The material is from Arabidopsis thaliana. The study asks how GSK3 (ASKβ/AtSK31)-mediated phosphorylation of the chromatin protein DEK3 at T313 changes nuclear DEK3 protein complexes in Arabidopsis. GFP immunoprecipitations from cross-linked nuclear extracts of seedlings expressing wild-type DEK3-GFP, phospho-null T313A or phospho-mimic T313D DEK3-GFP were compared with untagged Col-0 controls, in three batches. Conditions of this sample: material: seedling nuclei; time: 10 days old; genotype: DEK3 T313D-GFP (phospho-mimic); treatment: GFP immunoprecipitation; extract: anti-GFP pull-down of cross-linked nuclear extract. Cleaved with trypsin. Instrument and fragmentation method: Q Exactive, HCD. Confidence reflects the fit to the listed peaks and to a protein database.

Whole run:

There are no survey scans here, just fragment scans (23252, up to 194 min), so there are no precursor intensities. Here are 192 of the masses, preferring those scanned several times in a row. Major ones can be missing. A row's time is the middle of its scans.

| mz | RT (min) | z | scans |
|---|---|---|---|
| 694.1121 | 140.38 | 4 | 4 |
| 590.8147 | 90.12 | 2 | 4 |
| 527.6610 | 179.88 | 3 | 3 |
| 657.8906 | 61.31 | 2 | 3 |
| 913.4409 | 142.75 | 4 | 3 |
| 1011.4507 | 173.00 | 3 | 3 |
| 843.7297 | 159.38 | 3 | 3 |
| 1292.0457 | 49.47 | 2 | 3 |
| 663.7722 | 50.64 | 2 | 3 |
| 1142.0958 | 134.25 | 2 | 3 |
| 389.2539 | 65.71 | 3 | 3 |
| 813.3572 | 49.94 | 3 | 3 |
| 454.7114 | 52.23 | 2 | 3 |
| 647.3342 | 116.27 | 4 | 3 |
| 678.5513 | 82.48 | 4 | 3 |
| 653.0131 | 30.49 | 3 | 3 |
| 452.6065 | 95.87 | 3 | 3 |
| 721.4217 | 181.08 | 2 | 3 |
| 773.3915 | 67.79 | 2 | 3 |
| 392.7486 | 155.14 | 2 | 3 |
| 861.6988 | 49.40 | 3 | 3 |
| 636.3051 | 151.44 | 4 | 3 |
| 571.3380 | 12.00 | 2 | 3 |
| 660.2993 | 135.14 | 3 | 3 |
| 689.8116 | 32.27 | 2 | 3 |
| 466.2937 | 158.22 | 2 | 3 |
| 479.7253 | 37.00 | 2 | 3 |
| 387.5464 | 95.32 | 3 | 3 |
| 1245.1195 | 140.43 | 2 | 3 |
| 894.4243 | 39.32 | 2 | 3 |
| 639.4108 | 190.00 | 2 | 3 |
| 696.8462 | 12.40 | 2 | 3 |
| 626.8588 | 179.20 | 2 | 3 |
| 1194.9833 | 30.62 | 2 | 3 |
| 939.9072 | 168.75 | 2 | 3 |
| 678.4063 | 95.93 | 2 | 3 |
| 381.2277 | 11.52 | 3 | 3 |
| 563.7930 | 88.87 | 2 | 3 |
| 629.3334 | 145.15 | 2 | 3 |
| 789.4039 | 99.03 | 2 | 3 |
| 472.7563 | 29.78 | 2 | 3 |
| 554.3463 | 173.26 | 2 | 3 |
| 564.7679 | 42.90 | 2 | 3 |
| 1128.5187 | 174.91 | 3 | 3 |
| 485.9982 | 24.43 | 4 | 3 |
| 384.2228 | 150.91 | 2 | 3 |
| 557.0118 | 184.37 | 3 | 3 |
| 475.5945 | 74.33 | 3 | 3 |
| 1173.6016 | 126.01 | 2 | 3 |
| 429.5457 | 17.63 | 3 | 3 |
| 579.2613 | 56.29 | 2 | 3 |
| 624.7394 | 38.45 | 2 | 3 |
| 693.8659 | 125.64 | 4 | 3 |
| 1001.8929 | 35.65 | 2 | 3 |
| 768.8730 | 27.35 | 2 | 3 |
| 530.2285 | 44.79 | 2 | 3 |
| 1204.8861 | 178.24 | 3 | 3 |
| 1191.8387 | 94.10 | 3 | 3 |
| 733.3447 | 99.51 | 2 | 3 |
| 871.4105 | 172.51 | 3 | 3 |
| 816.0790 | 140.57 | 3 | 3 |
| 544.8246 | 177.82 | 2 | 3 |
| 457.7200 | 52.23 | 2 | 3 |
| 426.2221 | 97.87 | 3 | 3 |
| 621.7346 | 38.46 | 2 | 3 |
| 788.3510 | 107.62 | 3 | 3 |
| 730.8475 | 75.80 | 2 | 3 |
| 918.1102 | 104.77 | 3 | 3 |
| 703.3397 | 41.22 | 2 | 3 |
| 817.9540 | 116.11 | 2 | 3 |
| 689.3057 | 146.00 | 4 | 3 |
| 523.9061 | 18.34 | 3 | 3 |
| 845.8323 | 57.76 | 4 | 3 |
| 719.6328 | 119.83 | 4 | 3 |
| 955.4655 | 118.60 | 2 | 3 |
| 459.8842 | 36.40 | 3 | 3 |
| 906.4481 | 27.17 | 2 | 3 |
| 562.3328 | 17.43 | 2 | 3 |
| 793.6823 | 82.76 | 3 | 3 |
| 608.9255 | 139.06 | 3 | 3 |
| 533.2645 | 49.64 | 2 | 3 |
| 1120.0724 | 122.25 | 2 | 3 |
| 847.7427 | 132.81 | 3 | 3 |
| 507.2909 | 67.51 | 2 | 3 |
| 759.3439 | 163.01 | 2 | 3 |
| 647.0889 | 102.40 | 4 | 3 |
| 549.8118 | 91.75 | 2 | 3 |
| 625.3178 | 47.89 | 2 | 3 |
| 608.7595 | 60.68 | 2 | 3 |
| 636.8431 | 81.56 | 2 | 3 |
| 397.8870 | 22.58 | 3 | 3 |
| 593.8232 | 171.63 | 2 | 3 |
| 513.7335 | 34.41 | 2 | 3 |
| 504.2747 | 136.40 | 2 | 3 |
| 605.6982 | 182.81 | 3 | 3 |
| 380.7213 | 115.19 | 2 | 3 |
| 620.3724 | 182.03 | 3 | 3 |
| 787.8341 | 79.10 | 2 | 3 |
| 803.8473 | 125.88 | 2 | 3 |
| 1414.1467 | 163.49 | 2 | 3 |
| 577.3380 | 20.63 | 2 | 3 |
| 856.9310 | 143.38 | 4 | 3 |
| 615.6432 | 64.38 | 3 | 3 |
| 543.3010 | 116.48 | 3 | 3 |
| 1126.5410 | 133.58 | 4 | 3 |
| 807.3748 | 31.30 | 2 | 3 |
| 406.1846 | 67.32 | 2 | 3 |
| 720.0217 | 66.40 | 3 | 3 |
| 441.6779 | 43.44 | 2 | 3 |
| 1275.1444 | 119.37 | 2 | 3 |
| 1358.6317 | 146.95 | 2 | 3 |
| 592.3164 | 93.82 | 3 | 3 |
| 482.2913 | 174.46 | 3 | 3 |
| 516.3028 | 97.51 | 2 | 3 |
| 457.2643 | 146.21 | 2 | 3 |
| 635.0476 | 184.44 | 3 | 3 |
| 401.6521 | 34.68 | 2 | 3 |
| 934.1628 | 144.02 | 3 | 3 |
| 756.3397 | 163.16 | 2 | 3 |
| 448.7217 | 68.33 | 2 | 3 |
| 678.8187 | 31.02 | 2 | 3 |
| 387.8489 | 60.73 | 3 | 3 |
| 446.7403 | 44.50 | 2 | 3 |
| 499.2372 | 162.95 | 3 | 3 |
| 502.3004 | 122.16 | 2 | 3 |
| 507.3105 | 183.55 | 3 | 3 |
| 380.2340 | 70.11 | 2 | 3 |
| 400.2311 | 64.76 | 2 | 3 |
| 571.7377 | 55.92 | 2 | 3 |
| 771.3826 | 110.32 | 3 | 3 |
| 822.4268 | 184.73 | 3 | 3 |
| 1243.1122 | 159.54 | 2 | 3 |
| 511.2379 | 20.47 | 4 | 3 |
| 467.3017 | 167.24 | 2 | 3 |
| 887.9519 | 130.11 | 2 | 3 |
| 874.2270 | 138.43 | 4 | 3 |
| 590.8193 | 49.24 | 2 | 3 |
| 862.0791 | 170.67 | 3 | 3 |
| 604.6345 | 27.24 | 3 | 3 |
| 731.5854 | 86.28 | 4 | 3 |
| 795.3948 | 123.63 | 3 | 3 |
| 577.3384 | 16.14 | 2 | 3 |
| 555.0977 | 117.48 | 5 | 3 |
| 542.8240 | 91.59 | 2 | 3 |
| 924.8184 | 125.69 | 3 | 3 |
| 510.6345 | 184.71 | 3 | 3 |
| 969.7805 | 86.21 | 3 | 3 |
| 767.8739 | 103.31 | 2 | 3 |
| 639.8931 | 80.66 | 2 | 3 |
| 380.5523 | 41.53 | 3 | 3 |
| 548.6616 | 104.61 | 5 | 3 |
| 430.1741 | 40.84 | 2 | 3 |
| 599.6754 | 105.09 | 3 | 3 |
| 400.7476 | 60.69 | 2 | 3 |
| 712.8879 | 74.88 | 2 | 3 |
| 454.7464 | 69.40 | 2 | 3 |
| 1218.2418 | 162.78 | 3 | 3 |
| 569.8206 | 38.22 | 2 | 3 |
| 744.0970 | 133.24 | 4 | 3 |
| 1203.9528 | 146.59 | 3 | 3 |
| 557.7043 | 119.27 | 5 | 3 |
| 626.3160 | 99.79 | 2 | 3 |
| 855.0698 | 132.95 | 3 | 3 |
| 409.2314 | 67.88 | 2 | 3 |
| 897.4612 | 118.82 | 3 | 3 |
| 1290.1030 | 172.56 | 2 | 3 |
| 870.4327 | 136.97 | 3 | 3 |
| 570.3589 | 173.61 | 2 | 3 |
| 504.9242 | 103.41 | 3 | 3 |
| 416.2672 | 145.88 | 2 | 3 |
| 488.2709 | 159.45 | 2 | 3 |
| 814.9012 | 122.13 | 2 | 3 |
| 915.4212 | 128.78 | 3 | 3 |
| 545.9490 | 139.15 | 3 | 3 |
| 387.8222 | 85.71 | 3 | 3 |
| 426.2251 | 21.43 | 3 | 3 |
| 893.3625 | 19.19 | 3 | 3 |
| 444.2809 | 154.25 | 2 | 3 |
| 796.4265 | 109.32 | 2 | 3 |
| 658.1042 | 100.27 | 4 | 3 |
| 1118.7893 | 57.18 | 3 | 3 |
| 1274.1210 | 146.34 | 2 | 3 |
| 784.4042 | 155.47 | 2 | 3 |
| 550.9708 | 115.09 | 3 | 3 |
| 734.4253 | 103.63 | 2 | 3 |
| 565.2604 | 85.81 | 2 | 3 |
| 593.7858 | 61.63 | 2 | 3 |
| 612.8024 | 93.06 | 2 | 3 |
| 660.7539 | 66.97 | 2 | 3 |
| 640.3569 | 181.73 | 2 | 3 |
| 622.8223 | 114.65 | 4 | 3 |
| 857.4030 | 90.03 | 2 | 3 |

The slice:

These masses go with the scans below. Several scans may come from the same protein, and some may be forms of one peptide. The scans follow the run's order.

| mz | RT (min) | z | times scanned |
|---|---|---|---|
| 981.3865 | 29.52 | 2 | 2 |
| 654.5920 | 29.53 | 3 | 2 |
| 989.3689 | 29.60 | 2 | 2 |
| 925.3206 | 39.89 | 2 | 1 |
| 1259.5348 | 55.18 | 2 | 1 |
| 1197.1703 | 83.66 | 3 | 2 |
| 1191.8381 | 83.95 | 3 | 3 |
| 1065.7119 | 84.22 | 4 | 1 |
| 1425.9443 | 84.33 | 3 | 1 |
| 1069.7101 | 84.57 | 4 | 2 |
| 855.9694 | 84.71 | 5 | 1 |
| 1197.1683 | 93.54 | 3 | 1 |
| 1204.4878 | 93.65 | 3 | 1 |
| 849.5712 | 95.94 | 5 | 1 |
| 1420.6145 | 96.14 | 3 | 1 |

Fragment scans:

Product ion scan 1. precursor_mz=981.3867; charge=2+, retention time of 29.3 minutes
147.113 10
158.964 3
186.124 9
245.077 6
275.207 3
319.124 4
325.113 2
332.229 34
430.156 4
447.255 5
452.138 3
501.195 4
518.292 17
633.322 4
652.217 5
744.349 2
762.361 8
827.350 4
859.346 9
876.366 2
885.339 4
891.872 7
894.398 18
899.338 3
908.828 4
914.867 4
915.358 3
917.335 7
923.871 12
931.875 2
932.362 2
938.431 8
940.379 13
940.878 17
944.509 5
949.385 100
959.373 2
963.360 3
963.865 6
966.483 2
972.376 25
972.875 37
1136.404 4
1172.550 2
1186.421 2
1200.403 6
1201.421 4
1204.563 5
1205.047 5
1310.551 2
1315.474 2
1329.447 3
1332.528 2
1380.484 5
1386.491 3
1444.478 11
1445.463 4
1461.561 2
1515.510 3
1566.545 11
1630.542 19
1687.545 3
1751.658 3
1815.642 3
Call: DEGQAEATNM[Oxidation]DEDADGKK with a sodium ion in place of a proton (+21.982 Da) (unlocalised) (confidence 90%)
Assignments: y1 at 147.113, int GK at 186.124, b2 at 245.077, y2 at 275.207, y3 at 332.229, b4 at 430.156, y4 at 447.255, b5 at 501.195, y5 at 518.292, y6 at 633.322, y7-H2O at 744.349, y7 at 762.361, y16-CH4SO²⁺ at 827.350, y16²⁺ at 859.346, y17-CH4SO²⁺ at 891.872, b9-NH3 at 899.338, y17-H2O²⁺ at 914.867, y17-NH3²⁺ at 915.358, y17²⁺ at 923.871, prec-CH4SO²⁺ at 949.385, prec-H2O²⁺ at 972.376, prec-NH3²⁺ at 972.875, b11-CH4SO at 1136.404, b11 at 1200.403, b12 at 1329.447, y12 at 1332.528, b13-CH4SO at 1380.484, b13 at 1444.478, y13 at 1461.561, b14 at 1515.510, b15-CH4SO at 1566.545, b15 at 1630.542, b16 at 1687.545, b17-CH4SO at 1751.658, b17 at 1815.642

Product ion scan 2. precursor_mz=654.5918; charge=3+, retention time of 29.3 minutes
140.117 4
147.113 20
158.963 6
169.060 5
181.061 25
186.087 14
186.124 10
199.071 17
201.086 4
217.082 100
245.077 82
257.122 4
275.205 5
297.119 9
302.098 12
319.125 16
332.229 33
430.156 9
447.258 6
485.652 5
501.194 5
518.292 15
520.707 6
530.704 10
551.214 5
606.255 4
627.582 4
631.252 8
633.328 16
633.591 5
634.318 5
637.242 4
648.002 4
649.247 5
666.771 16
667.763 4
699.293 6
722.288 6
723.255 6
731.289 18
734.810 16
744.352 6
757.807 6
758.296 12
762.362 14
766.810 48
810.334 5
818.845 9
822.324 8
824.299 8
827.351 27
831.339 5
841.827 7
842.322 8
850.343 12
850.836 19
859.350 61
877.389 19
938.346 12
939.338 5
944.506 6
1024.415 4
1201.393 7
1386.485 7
The same neutral mass as scan 1, in a different charge state and at about the same time. A modification may sit on another residue here, which would move the fragments between the two sites. Shared peaks include scan 1's b5, y1, y2, y3, y4, y5, y7 and y16²⁺.
Call: DEGQAEATNM[Oxidation]DEDADGKK, carrying a sodium ion in place of a proton (+21.982 Da) at an undetermined site (confidence 90%)
Assignments: y1 at 147.113, int GQ at 186.087, int GK at 186.124, a2 at 217.082, b2 at 245.077, int GQA at 257.122, y2 at 275.205, b3 at 302.098, y3 at 332.229, b4 at 430.156, y4 at 447.258, b5 at 501.194, y5 at 518.292, y13-CH4SO²⁺ at 699.293, y13-H2O²⁺ at 722.288, b7 at 723.255, y13²⁺ at 731.289, y14-CH4SO²⁺ at 734.810, y7-H2O at 744.352, y14-H2O²⁺ at 757.807, y14-NH3²⁺ at 758.296, y7 at 762.362, y14²⁺ at 766.810, y15-NH3²⁺ at 822.324, b8 at 824.299, y16-CH4SO²⁺ at 827.351, y16-H2O²⁺ at 850.343, y16-NH3²⁺ at 850.836, y16²⁺ at 859.350, y8 at 877.389, b9 at 938.346, y9 at 1024.415

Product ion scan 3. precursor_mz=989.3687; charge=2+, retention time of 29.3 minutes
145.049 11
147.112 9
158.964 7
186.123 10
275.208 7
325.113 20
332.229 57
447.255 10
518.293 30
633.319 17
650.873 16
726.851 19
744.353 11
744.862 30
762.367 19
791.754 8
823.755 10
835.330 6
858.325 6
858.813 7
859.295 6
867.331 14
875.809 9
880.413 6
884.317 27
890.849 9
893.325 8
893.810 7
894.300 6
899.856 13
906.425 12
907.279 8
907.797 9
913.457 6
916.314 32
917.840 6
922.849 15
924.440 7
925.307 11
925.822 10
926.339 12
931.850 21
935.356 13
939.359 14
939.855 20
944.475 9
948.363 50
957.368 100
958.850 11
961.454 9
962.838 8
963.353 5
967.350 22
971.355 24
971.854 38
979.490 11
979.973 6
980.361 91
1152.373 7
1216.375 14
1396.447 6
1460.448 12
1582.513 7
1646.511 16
Compared with scan 1, this peptide measures about 15.96 Da heavier. The peaks in common include scan 1's y1, y2, y3, y4, y5, y6 and y7. Moved by the same mass, divided by the ion's charge: that scan's b11 to 1216.375, b13 to 1460.448, b15 to 1646.511, y16²⁺ to 867.331, y17²⁺ to 931.850.
Call: DEGQAEATNM[Oxidation]DEDADGKK with a calcium ion in place of two protons (+37.947 Da); the site is not settled (confidence 90%)
Assignments: y1 at 147.112, y2 at 275.208, y3 at 332.229, y4 at 447.255, y5 at 518.293, y6 at 633.319, y7-H2O at 744.353, y7 at 762.367, y16-CH4SO²⁺ at 835.330, y16-H2O²⁺ at 858.325, y16-NH3²⁺ at 858.813, y16²⁺ at 867.331, y17-CH4SO²⁺ at 899.856, b17-NH3²⁺ at 907.797, b17²⁺ at 916.314, y17-H2O²⁺ at 922.849, y17²⁺ at 931.850, prec-CH4SO²⁺ at 957.368, prec-H2O²⁺ at 980.361, b11-CH4SO at 1152.373, b11 at 1216.375, b13-CH4SO at 1396.447, b13 at 1460.448, b15-CH4SO at 1582.513, b15 at 1646.511

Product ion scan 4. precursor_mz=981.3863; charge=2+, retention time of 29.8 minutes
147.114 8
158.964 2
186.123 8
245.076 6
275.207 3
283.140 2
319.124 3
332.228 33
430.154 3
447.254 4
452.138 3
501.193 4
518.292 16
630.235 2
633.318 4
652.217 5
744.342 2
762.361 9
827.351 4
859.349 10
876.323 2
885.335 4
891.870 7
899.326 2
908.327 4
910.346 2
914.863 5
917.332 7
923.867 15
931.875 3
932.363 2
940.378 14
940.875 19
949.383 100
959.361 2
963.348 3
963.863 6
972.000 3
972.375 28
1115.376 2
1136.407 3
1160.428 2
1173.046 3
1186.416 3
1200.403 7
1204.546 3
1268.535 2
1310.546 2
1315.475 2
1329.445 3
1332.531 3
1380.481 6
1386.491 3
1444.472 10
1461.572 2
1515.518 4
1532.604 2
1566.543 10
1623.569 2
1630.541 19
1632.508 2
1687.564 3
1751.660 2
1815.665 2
The same precursor as scan 1. A modification may sit on another residue here, which would move the fragments between the two sites. Recurring here: scan 1's y3, y4, y5, y6, y7, y13, y16²⁺ and y17²⁺.
Call: DEGQAEATNM[Oxidation]DEDADGKK with a sodium ion in place of a proton (+21.982 Da); the site is not settled (confidence 90%)
Assignments: y1 at 147.114, int GK at 186.123, b2 at 245.076, y2 at 275.207, y3 at 332.228, b4 at 430.154, y4 at 447.254, b5 at 501.193, y5 at 518.292, y6 at 633.318, b6 at 652.217, y7-H2O at 744.342, y7 at 762.361, y16-CH4SO²⁺ at 827.351, y16²⁺ at 859.349, y17-CH4SO²⁺ at 891.870, b17-H2O²⁺ at 899.326, b17²⁺ at 908.327, y17-H2O²⁺ at 914.863, y17²⁺ at 923.867, prec-CH4SO²⁺ at 949.383, prec-H2O²⁺ at 972.375, b11-CH4SO at 1136.407, b11 at 1200.403, y12 at 1310.546, b12 at 1329.445, b13-CH4SO at 1380.481, b13 at 1444.472, y13 at 1461.572, b14 at 1515.518, y14 at 1532.604, b15-CH4SO at 1566.543, b16-CH4SO at 1623.569, b15 at 1630.541, b16 at 1687.564, b17-CH4SO at 1751.660, b17 at 1815.665

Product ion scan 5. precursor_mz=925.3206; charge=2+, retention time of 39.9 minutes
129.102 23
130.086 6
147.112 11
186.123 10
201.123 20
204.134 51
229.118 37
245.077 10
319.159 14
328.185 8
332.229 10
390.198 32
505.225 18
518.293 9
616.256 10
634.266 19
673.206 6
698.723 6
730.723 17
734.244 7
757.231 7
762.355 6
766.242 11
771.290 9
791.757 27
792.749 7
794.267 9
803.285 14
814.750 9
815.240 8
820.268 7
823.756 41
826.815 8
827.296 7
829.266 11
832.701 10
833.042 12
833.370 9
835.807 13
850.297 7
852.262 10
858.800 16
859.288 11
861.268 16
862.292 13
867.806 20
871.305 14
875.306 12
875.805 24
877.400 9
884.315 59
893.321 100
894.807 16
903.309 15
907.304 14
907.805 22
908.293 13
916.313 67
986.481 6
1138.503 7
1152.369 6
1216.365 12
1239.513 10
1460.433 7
Compared with scan 3, this peptide measures about 128.10 Da lighter. Recurring here: that scan's b11, b13 and y1. Shifted by that mass: that scan's y3 to 204.134 (y2 here), y4 to 319.159 (y3 here), y5 to 390.198 (y4 here), y6 to 505.225 (y5 here), y7 to 634.266 (y6 here).
Call: DEGQAEATNM[Oxidation]DEDADGK with a calcium ion in place of two protons (+37.947 Da) (unlocalised) (confidence 90%)
Assignments: y1-H2O at 129.102, y1-NH3 at 130.086, y1 at 147.112, y2-H2O at 186.123, y2 at 204.134, b2 at 245.077, y3 at 319.159, y4 at 390.198, y5 at 505.225, y6-H2O at 616.256, y6 at 634.266, y15-CH4SO²⁺ at 771.290, y15²⁺ at 803.285, y16-CH4SO²⁺ at 835.807, y16-H2O²⁺ at 858.800, y16-NH3²⁺ at 859.288, y16²⁺ at 867.806, prec-CH4SO²⁺ at 893.321, prec-H2O²⁺ at 916.313, b11-CH4SO at 1152.369, b11 at 1216.365, b13 at 1460.433

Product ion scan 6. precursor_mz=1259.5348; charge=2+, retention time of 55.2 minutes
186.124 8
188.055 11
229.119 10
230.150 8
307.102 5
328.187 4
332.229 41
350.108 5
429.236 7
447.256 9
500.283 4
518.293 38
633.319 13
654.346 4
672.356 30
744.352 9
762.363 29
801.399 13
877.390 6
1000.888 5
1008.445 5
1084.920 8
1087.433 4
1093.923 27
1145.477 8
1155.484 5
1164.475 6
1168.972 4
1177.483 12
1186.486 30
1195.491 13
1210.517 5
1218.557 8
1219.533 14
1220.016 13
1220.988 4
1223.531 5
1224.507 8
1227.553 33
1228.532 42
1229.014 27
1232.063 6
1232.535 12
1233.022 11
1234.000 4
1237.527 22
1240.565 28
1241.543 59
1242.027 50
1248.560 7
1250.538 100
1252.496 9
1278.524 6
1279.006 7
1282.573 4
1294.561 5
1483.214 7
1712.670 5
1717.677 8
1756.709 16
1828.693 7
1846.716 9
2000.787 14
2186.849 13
Relative to scan 3, the neutral mass is about 540.33 Da heavier. Recurring here: scan 3's y3, y4, y5, y6 and y7. Shifted by that mass, divided by the ion's charge: scan 3's b11 to 1756.709 (b16 here), b13 to 2000.787 (b18 here), b15 to 2186.849 (b20 here), b17²⁺ to 1186.486 (b22²⁺ here).
Call: VEVTKDEGQAEATNMDEDADGKK and a potassium ion in place of a proton (+37.956 Da), position not fixed by the fragments (confidence 90%)
Assignments: int GK at 186.124, b2 at 229.119, int TK at 230.150, b3 at 328.187, y3 at 332.229, b4 at 429.236, y4 at 447.256, y5-H2O at 500.283, y5 at 518.293, y6 at 633.319, b6-H2O at 654.346, b6 at 672.356, y7-H2O at 744.352, y7 at 762.363, b7 at 801.399, y8 at 877.390, b18²⁺ at 1000.888, b20-H2O²⁺ at 1084.920, y20-NH3²⁺ at 1087.433, b20²⁺ at 1093.923, y21²⁺ at 1145.477, b22-H2O²⁺ at 1177.483, b22²⁺ at 1186.486, y11 at 1223.531, b11 at 1224.507, prec-H2O²⁺ at 1250.538, b12-NH3 at 1278.524, y12 at 1294.561, y16 at 1717.677, b16 at 1756.709, y17-H2O at 1828.693, y17 at 1846.716, b18 at 2000.787, b20 at 2186.849

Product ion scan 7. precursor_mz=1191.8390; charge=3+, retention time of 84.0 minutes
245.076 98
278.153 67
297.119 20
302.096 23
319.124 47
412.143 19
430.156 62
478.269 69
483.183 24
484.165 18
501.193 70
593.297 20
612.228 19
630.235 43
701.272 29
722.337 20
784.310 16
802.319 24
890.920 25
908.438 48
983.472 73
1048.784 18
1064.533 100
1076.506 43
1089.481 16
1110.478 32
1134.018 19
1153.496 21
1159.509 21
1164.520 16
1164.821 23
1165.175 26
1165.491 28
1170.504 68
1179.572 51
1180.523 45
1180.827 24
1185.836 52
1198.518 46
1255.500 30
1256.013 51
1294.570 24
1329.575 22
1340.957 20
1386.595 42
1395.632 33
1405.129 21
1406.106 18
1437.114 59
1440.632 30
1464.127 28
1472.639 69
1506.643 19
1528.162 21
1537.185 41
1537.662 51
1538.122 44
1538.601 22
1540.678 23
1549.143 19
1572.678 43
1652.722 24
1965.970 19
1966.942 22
Relative to scan 1, this peptide measures about 1611.74 Da heavier. Shared peaks include scan 1's b2, b4 and b5.
Call: DEGQAEATNM[Oxidation]DEDADGKKEQTDDGVSVEDTVMK (confidence 99%)
Assignments: b2 at 245.076, y2 at 278.153, b3 at 302.096, b4-H2O at 412.143, b4 at 430.156, y4 at 478.269, b5-H2O at 483.183, b5-NH3 at 484.165, b5 at 501.193, y5 at 593.297, b6-H2O at 612.228, b6 at 630.235, b7 at 701.272, y6 at 722.337, b8-H2O at 784.310, b8 at 802.319, y16²⁺ at 890.920, y8 at 908.438, y18²⁺ at 983.472, y10 at 1064.533, y20²⁺ at 1076.506, y31³⁺ at 1110.478, y21²⁺ at 1134.018, y32³⁺ at 1153.496, prec-CH4SO³⁺ at 1170.504, prec-H2O³⁺ at 1185.836, b23²⁺ at 1255.500, y12 at 1294.570, y24²⁺ at 1329.575, y25²⁺ at 1386.595, y13 at 1395.632, y26²⁺ at 1437.114, y27-CH4SO²⁺ at 1440.632, y27-NH3²⁺ at 1464.127, y27²⁺ at 1472.639, y28-H2O²⁺ at 1528.162, y29-CH4SO²⁺ at 1540.678, y29²⁺ at 1572.678, y15 at 1652.722

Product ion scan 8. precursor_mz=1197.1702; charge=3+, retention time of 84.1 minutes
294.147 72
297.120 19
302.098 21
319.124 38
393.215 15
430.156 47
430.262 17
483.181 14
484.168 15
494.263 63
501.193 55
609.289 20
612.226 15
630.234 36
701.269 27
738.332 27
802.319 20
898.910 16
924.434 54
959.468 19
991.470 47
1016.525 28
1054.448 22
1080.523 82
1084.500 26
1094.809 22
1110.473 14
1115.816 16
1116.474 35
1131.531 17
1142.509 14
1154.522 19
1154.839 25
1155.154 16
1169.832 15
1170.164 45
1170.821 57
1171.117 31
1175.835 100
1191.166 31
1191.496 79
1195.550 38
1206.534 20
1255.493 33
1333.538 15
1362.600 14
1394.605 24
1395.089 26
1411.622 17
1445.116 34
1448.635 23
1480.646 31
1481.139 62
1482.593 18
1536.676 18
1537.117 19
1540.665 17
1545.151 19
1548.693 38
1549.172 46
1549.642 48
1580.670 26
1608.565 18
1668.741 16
Against scan 7, the neutral mass is about 15.99 Da heavier. The peaks in common include scan 7's b3, b4, b5, b6, b7, b8 and b23²⁺. Shifted by that mass: scan 7's y2 to 294.147, y4 to 494.263, y5 to 609.289, y6 to 738.332, y8 to 924.434.
Call: DEGQAEATNM[Oxidation]DEDADGKKEQTDDGVSVEDTVM[Oxidation]K (confidence 99%)
Assignments: y2 at 294.147, b3 at 302.098, y3 at 393.215, b4 at 430.156, y4-CH4SO at 430.262, b5-H2O at 483.181, b5-NH3 at 484.168, y4 at 494.263, b5 at 501.193, y5 at 609.289, b6-H2O at 612.226, b6 at 630.234, b7 at 701.269, y6 at 738.332, b8 at 802.319, y16²⁺ at 898.910, y8 at 924.434, y18-CH4SO²⁺ at 959.468, y18²⁺ at 991.470, y10-CH4SO at 1016.525, y10 at 1080.523, y20²⁺ at 1084.500, y31³⁺ at 1115.816, prec-CH4SO³⁺ at 1175.835, prec-H2O³⁺ at 1191.166, prec-NH3³⁺ at 1191.496, y11 at 1195.550, y22²⁺ at 1206.534, b23²⁺ at 1255.493, b25²⁺ at 1333.538, y13 at 1411.622, y26²⁺ at 1445.116, y27-CH4SO²⁺ at 1448.635, y27²⁺ at 1480.646, y27²⁺ isotope at 1481.139, b28-NH3²⁺ at 1482.593, y28²⁺ at 1545.151, y29²⁺ at 1580.670, b15 at 1608.565

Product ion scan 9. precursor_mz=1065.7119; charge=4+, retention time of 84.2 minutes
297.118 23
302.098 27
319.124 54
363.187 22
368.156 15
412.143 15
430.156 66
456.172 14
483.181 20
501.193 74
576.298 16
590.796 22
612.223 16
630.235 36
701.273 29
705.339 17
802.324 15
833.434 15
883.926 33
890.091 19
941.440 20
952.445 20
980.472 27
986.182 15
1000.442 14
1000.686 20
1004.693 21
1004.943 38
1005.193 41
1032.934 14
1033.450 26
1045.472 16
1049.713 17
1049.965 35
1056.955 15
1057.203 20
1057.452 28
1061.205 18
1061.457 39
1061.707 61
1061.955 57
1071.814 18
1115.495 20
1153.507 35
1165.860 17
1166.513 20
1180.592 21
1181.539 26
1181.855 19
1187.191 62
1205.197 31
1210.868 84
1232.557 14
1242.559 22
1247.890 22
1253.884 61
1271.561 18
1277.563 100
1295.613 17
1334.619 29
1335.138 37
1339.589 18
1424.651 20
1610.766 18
Relative to scan 8, this peptide measures about 670.33 Da heavier. Recurring here: scan 8's b3, b4, b5, b6, b7 and b8.
Call: DEGQAEATNMDEDADGKKEQTDDGVSVEDTVM[Oxidation]KENVESK (confidence 99%)
Assignments: b3 at 302.098, y3 at 363.187, b4-H2O at 412.143, b4 at 430.156, b5-H2O at 483.181, b5 at 501.193, y5 at 576.298, y10²⁺ at 590.796, b6-H2O at 612.223, b6 at 630.235, b7 at 701.273, y6 at 705.339, b8 at 802.324, y7 at 833.434, y16²⁺ at 883.926, y24³⁺ at 890.091, y17²⁺ at 941.440, y8 at 980.472, y37⁴⁺ at 1004.693, y37⁴⁺ isotope at 1004.943, y37⁴⁺ 2nd isotope at 1005.193, prec-CH4SO⁴⁺ at 1049.713, prec-CH4SO⁴⁺ isotope at 1049.965, prec-H2O⁴⁺ at 1061.205, prec-NH3⁴⁺ at 1061.457, prec-NH3⁴⁺ isotope at 1061.707, prec-NH3⁴⁺ 2nd isotope at 1061.955, y29³⁺ at 1071.814, y30³⁺ at 1115.495, y31³⁺ at 1153.507, y10 at 1180.592, y32³⁺ at 1187.191, y33³⁺ at 1210.868, y34³⁺ at 1253.884, y35³⁺ at 1277.563, y11 at 1295.613, y24²⁺ at 1334.619, y12 at 1424.651, y14 at 1610.766

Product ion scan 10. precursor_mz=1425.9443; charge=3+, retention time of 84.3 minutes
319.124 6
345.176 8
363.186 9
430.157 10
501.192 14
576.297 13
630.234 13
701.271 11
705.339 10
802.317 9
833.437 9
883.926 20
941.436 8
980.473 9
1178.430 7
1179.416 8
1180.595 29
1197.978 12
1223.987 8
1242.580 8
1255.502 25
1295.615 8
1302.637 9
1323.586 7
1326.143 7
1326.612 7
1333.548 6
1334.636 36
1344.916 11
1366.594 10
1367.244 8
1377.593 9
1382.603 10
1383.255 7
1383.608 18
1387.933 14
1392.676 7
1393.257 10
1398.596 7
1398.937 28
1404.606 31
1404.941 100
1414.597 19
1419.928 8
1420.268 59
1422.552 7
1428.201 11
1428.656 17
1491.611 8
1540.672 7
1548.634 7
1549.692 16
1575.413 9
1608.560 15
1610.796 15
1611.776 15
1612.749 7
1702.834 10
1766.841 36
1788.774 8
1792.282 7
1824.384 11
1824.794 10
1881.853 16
Relative to scan 9, this peptide measures about 15.99 Da heavier. The peaks in common include scan 9's y6, y7, y8, y10, y11, y16²⁺, y17²⁺ and y24²⁺.
Call: DEGQAEATNM[Oxidation]DEDADGKKEQTDDGVSVEDTVM[Oxidation]KENVESK (confidence 90%)
Assignments: y3-H2O at 345.176, y3 at 363.186, b4 at 430.157, b5 at 501.192, y5 at 576.297, b6 at 630.234, b7 at 701.271, y6 at 705.339, b8 at 802.317, y7 at 833.437, y16²⁺ at 883.926, y17²⁺ at 941.436, y8 at 980.473, b11 at 1178.430, y10 at 1180.595, b22²⁺ at 1197.978, b23²⁺ at 1255.502, y11 at 1295.615, y24-CH4SO²⁺ at 1302.637, y24-NH3²⁺ at 1326.143, b25²⁺ at 1333.548, y24²⁺ at 1334.636, prec-CH4SO³⁺ at 1404.606, prec-CH4SO³⁺ isotope at 1404.941, prec-H2O³⁺ at 1419.928, prec-NH3³⁺ at 1420.268, y28-H2O²⁺ at 1540.672, b29²⁺ at 1548.634, y28²⁺ at 1549.692, b15 at 1608.560, y16 at 1766.841, y17 at 1881.853

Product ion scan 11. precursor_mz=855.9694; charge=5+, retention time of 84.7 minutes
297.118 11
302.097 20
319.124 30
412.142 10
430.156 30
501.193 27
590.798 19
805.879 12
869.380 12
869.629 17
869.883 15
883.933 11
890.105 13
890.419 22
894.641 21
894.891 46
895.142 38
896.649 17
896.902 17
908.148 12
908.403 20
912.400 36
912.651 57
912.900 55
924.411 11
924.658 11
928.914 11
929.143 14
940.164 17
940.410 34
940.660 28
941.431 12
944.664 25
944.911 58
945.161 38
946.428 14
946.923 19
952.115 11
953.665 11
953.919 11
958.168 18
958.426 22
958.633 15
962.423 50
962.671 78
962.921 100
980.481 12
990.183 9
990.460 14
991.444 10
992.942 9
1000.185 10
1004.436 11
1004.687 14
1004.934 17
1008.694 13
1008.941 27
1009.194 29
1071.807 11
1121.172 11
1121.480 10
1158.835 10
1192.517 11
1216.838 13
Same neutral mass as scan 10, at another charge and at about the same time. Recurring here: that scan's b4, b5, y8, y16²⁺ and y17²⁺.
Call: DEGQAEATNM[Oxidation]DEDADGKKEQTDDGVSVEDTVM[Oxidation]KENVESK (confidence 90%)
Assignments: b3 at 302.097, b4-H2O at 412.142, b4 at 430.156, b5 at 501.193, y10²⁺ at 590.798, y14²⁺ at 805.879, y16²⁺ at 883.933, y24³⁺ at 890.105, y17²⁺ at 941.431, y26³⁺ at 952.115, y8 at 980.481, y27³⁺ at 990.460, y29³⁺ at 1071.807, y31³⁺ at 1158.835, y32³⁺ at 1192.517

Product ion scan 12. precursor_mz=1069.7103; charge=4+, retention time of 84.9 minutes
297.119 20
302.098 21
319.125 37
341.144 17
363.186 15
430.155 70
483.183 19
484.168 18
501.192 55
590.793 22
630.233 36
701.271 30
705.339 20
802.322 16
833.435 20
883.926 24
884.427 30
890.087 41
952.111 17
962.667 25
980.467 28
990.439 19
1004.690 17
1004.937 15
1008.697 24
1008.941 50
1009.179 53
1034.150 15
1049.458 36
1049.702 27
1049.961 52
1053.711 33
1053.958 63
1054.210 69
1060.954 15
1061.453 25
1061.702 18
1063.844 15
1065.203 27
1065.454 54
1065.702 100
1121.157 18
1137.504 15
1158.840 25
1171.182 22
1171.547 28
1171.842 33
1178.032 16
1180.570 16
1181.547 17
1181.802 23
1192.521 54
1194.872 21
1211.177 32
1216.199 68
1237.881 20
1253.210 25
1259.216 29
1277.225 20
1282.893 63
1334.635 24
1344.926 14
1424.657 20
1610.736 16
The same neutral mass as scan 10, at another charge. Shared peaks include scan 10's b8, y3, y6, y7, y8, y10, y16²⁺ and y24²⁺.
Call: DEGQAEATNM[Oxidation]DEDADGKKEQTDDGVSVEDTVM[Oxidation]KENVESK (confidence 99%)
Assignments: b3 at 302.098, y3 at 363.186, b4 at 430.155, b5-H2O at 483.183, b5-NH3 at 484.168, b5 at 501.192, y10²⁺ at 590.793, b6 at 630.233, b7 at 701.271, y6 at 705.339, b8 at 802.322, y7 at 833.435, y16²⁺ at 883.926, y16²⁺ isotope at 884.427, y24³⁺ at 890.087, y26³⁺ at 952.111, y8 at 980.467, y27³⁺ at 990.439, y19²⁺ at 1049.458, y19²⁺ isotope at 1049.961, prec-CH4SO⁴⁺ at 1053.711, prec-CH4SO⁴⁺ isotope at 1053.958, prec-CH4SO⁴⁺ 2nd isotope at 1054.210, prec-H2O⁴⁺ at 1065.203, prec-NH3⁴⁺ at 1065.454, prec-NH3⁴⁺ isotope at 1065.702, y31³⁺ at 1158.840, y21²⁺ at 1178.032, y10 at 1180.570, y32³⁺ at 1192.521, y33³⁺ at 1216.199, y34³⁺ at 1259.216, y35³⁺ at 1282.893, y24²⁺ at 1334.635, y12 at 1424.657, y14 at 1610.736

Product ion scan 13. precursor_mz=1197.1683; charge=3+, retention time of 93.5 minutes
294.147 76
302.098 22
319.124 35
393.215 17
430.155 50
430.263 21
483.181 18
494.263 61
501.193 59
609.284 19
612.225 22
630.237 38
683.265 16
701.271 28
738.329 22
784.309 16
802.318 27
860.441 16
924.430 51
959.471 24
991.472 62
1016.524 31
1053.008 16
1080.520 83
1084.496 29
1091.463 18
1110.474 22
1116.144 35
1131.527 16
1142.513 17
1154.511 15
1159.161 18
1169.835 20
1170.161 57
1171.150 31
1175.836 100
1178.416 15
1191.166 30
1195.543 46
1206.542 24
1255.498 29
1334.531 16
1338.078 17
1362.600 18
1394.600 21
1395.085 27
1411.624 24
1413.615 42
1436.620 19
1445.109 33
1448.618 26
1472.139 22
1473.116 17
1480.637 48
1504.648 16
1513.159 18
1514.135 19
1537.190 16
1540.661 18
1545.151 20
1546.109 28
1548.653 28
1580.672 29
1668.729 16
The same precursor as scan 8, but 9 min later. The peaks in common include that scan's y13, y18²⁺, y20²⁺, y22²⁺, y26²⁺, y27²⁺, y28²⁺ and y29²⁺.
Call: DEGQAEATNM[Oxidation]DEDADGKKEQTDDGVSVEDTVM[Oxidation]K (confidence 99%)
Assignments: y2 at 294.147, b3 at 302.098, y3 at 393.215, b4 at 430.155, y4-CH4SO at 430.263, b5-H2O at 483.181, y4 at 494.263, b5 at 501.193, y5 at 609.284, b6-H2O at 612.225, b6 at 630.237, b7-H2O at 683.265, b7 at 701.271, y6 at 738.329, b8-H2O at 784.309, b8 at 802.318, y8 at 924.430, y18-CH4SO²⁺ at 959.471, y18²⁺ at 991.472, y10-CH4SO at 1016.524, y10 at 1080.520, y20²⁺ at 1084.496, prec-CH4SO³⁺ at 1175.836, b11 at 1178.416, prec-H2O³⁺ at 1191.166, y11 at 1195.543, y22²⁺ at 1206.542, b23²⁺ at 1255.498, y25²⁺ at 1394.600, y13 at 1411.624, y26²⁺ at 1445.109, y27²⁺ at 1480.637, y28-CH4SO²⁺ at 1513.159, y28²⁺ at 1545.151, y29²⁺ at 1580.672, y15 at 1668.729

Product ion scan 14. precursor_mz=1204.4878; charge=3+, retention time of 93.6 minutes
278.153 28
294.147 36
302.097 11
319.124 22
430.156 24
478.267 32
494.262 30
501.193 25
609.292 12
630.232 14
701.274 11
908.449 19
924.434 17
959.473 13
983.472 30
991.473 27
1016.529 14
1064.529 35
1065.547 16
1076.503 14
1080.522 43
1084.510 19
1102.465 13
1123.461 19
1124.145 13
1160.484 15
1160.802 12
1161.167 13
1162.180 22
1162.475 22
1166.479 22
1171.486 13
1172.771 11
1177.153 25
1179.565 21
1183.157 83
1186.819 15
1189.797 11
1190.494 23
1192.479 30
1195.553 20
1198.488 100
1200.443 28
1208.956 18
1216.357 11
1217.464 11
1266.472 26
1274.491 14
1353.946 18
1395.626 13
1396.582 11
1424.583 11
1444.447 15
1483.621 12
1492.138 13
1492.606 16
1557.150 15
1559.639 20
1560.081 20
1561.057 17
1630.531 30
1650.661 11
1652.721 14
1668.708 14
Call: DEGQAEATNMDEDADGKKEQTDDGVSVEDTVM[Oxidation]K with a calcium ion in place of two protons (+37.947 Da) (unlocalised) (confidence 40%)
Assignments: y2 at 294.147, b3 at 302.097, b4 at 430.156, y4 at 494.262, b5 at 501.193, y5 at 609.292, b6 at 630.232, b7 at 701.274, y8 at 924.434, y18-CH4SO²⁺ at 959.473, y18²⁺ at 991.473, y10-CH4SO at 1016.529, y10 at 1080.522, y20²⁺ at 1084.510, prec-CH4SO³⁺ at 1183.157, y11 at 1195.553, prec-H2O³⁺ at 1198.488, b22-NH3²⁺ at 1200.443, b22²⁺ at 1208.956, b23²⁺ at 1266.472, y25-H2O²⁺ at 1396.582, b13 at 1444.447, b15 at 1630.531, b31-H2O²⁺ at 1650.661, y15 at 1668.708

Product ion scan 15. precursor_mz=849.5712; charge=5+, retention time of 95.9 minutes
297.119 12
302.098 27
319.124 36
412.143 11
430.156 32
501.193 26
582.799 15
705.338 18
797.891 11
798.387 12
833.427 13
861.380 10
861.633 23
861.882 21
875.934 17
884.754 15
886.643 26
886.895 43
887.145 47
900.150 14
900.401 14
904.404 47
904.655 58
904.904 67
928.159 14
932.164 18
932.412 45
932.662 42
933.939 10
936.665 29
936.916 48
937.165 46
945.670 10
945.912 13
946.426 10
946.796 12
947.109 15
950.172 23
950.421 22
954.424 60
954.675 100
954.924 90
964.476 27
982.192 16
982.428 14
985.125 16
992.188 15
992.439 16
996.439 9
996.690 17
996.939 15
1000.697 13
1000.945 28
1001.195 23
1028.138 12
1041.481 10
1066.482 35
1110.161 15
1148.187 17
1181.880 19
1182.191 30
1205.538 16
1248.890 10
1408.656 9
Against scan 9, the neutral mass is about 16.00 Da lighter. Shared peaks include scan 9's b3, b4, b5, y6 and y7. Shifted by that mass, divided by the ion's charge: that scan's y8 to 964.476, y10²⁺ to 582.799, y12 to 1408.656, y16²⁺ to 875.934, y24³⁺ to 884.754.
Call: DEGQAEATNMDEDADGKKEQTDDGVSVEDTVMKENVESK (confidence 99%)
Assignments: b3 at 302.098, b4-H2O at 412.143, b4 at 430.156, b5 at 501.193, y10²⁺ at 582.799, y6 at 705.338, y14²⁺ at 797.891, y14²⁺ isotope at 798.387, y7 at 833.427, y16²⁺ at 875.934, y24³⁺ at 884.754, y8 at 964.476, y27³⁺ at 985.125, y28³⁺ at 1028.138, y19²⁺ at 1041.481, y29³⁺ at 1066.482, y30³⁺ at 1110.161, y31³⁺ at 1148.187, y33³⁺ at 1205.538, y12 at 1408.656

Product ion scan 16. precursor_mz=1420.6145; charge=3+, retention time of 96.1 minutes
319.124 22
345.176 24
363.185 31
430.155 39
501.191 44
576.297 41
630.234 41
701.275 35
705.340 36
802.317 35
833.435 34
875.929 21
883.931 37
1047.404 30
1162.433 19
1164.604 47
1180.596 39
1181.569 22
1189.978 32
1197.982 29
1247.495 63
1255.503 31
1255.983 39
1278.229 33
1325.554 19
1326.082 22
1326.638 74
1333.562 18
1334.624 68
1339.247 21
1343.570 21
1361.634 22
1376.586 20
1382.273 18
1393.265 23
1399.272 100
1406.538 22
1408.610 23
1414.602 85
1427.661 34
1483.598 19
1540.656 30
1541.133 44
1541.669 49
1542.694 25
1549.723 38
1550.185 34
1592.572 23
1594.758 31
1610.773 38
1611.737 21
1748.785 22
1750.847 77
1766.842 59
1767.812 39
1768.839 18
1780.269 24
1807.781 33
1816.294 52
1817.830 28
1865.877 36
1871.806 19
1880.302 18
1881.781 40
The same neutral mass as scan 9, at another charge, but 12 min later. Shared peaks include that scan's y3, y5, y6, y7, y10, y14, y16²⁺ and y24²⁺.
Call: DEGQAEATNMDEDADGKKEQTDDGVSVEDTVM[Oxidation]KENVESK (confidence 90%)
Assignments: y3-H2O at 345.176, y3 at 363.185, b4 at 430.155, b5 at 501.191, y5 at 576.297, b6 at 630.234, b7 at 701.275, y6 at 705.340, b8 at 802.317, y7 at 833.435, y16²⁺ at 883.931, b10 at 1047.404, b11 at 1162.433, y10 at 1180.596, b22²⁺ at 1189.978, b23²⁺ at 1247.495, b25²⁺ at 1325.554, y24²⁺ at 1334.624, y37³⁺ at 1339.247, y38³⁺ at 1382.273, prec-CH4SO³⁺ at 1399.272, prec-H2O³⁺ at 1414.602, y26²⁺ at 1427.661, y28²⁺ at 1549.723, b15 at 1592.572, y14 at 1610.773, y16 at 1766.842, y32²⁺ at 1780.269, y34-NH3²⁺ at 1871.806, y34²⁺ at 1880.302

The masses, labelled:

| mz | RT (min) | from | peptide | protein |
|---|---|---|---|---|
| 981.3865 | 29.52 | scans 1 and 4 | DEGQAEATNM[Oxidation]DEDADGKK plus a sodium ion in place of a proton (+21.982 Da), site not determined | DEK3 |
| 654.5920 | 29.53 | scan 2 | DEGQAEATNM[Oxidation]DEDADGKK and a sodium ion in place of a proton (+21.982 Da), position not fixed by the fragments | DEK3 |
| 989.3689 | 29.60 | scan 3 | DEGQAEATNM[Oxidation]DEDADGKK and a calcium ion in place of two protons (+37.947 Da), position not fixed by the fragments | DEK3 |
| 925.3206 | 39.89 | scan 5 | DEGQAEATNM[Oxidation]DEDADGK and a calcium ion in place of two protons (+37.947 Da), position not fixed by the fragments | DEK3 |
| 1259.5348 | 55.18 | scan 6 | VEVTKDEGQAEATNMDEDADGKK + a potassium ion in place of a proton (+37.956 Da) (site open) | DEK3 |
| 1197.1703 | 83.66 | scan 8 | DEGQAEATNM[Oxidation]DEDADGKKEQTDDGVSVEDTVM[Oxidation]K | DEK3 |
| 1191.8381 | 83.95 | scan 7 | DEGQAEATNM[Oxidation]DEDADGKKEQTDDGVSVEDTVMK | DEK3 |
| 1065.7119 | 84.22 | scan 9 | DEGQAEATNMDEDADGKKEQTDDGVSVEDTVM[Oxidation]KENVESK | DEK3 |
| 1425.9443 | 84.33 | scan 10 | DEGQAEATNM[Oxidation]DEDADGKKEQTDDGVSVEDTVM[Oxidation]KENVESK | DEK3 |
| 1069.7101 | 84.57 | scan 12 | DEGQAEATNM[Oxidation]DEDADGKKEQTDDGVSVEDTVM[Oxidation]KENVESK | DEK3 |
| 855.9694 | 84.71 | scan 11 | DEGQAEATNM[Oxidation]DEDADGKKEQTDDGVSVEDTVM[Oxidation]KENVESK | DEK3 |
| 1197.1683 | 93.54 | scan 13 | DEGQAEATNM[Oxidation]DEDADGKKEQTDDGVSVEDTVM[Oxidation]K | DEK3 |
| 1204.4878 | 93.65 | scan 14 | DEGQAEATNMDEDADGKKEQTDDGVSVEDTVM[Oxidation]K + a calcium ion in place of two protons (+37.947 Da) (site open) (only a guess) | DEK3, if the peptide is right |
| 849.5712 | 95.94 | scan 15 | DEGQAEATNMDEDADGKKEQTDDGVSVEDTVMKENVESK | DEK3 |
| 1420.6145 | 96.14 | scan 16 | DEGQAEATNMDEDADGKKEQTDDGVSVEDTVM[Oxidation]KENVESK | DEK3 |

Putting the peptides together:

- Scans 1, 2, 3, 4, 5, 6, 7, 8, 9, 10, 11, 12, 13, 15 and 16: 5 peptides of DEK domain-containing chromatin-associated protein 3 (DEK3, Q9SUA1). These scans cover residues 90-133 of its 763 residues. Scan 14 may belong here too.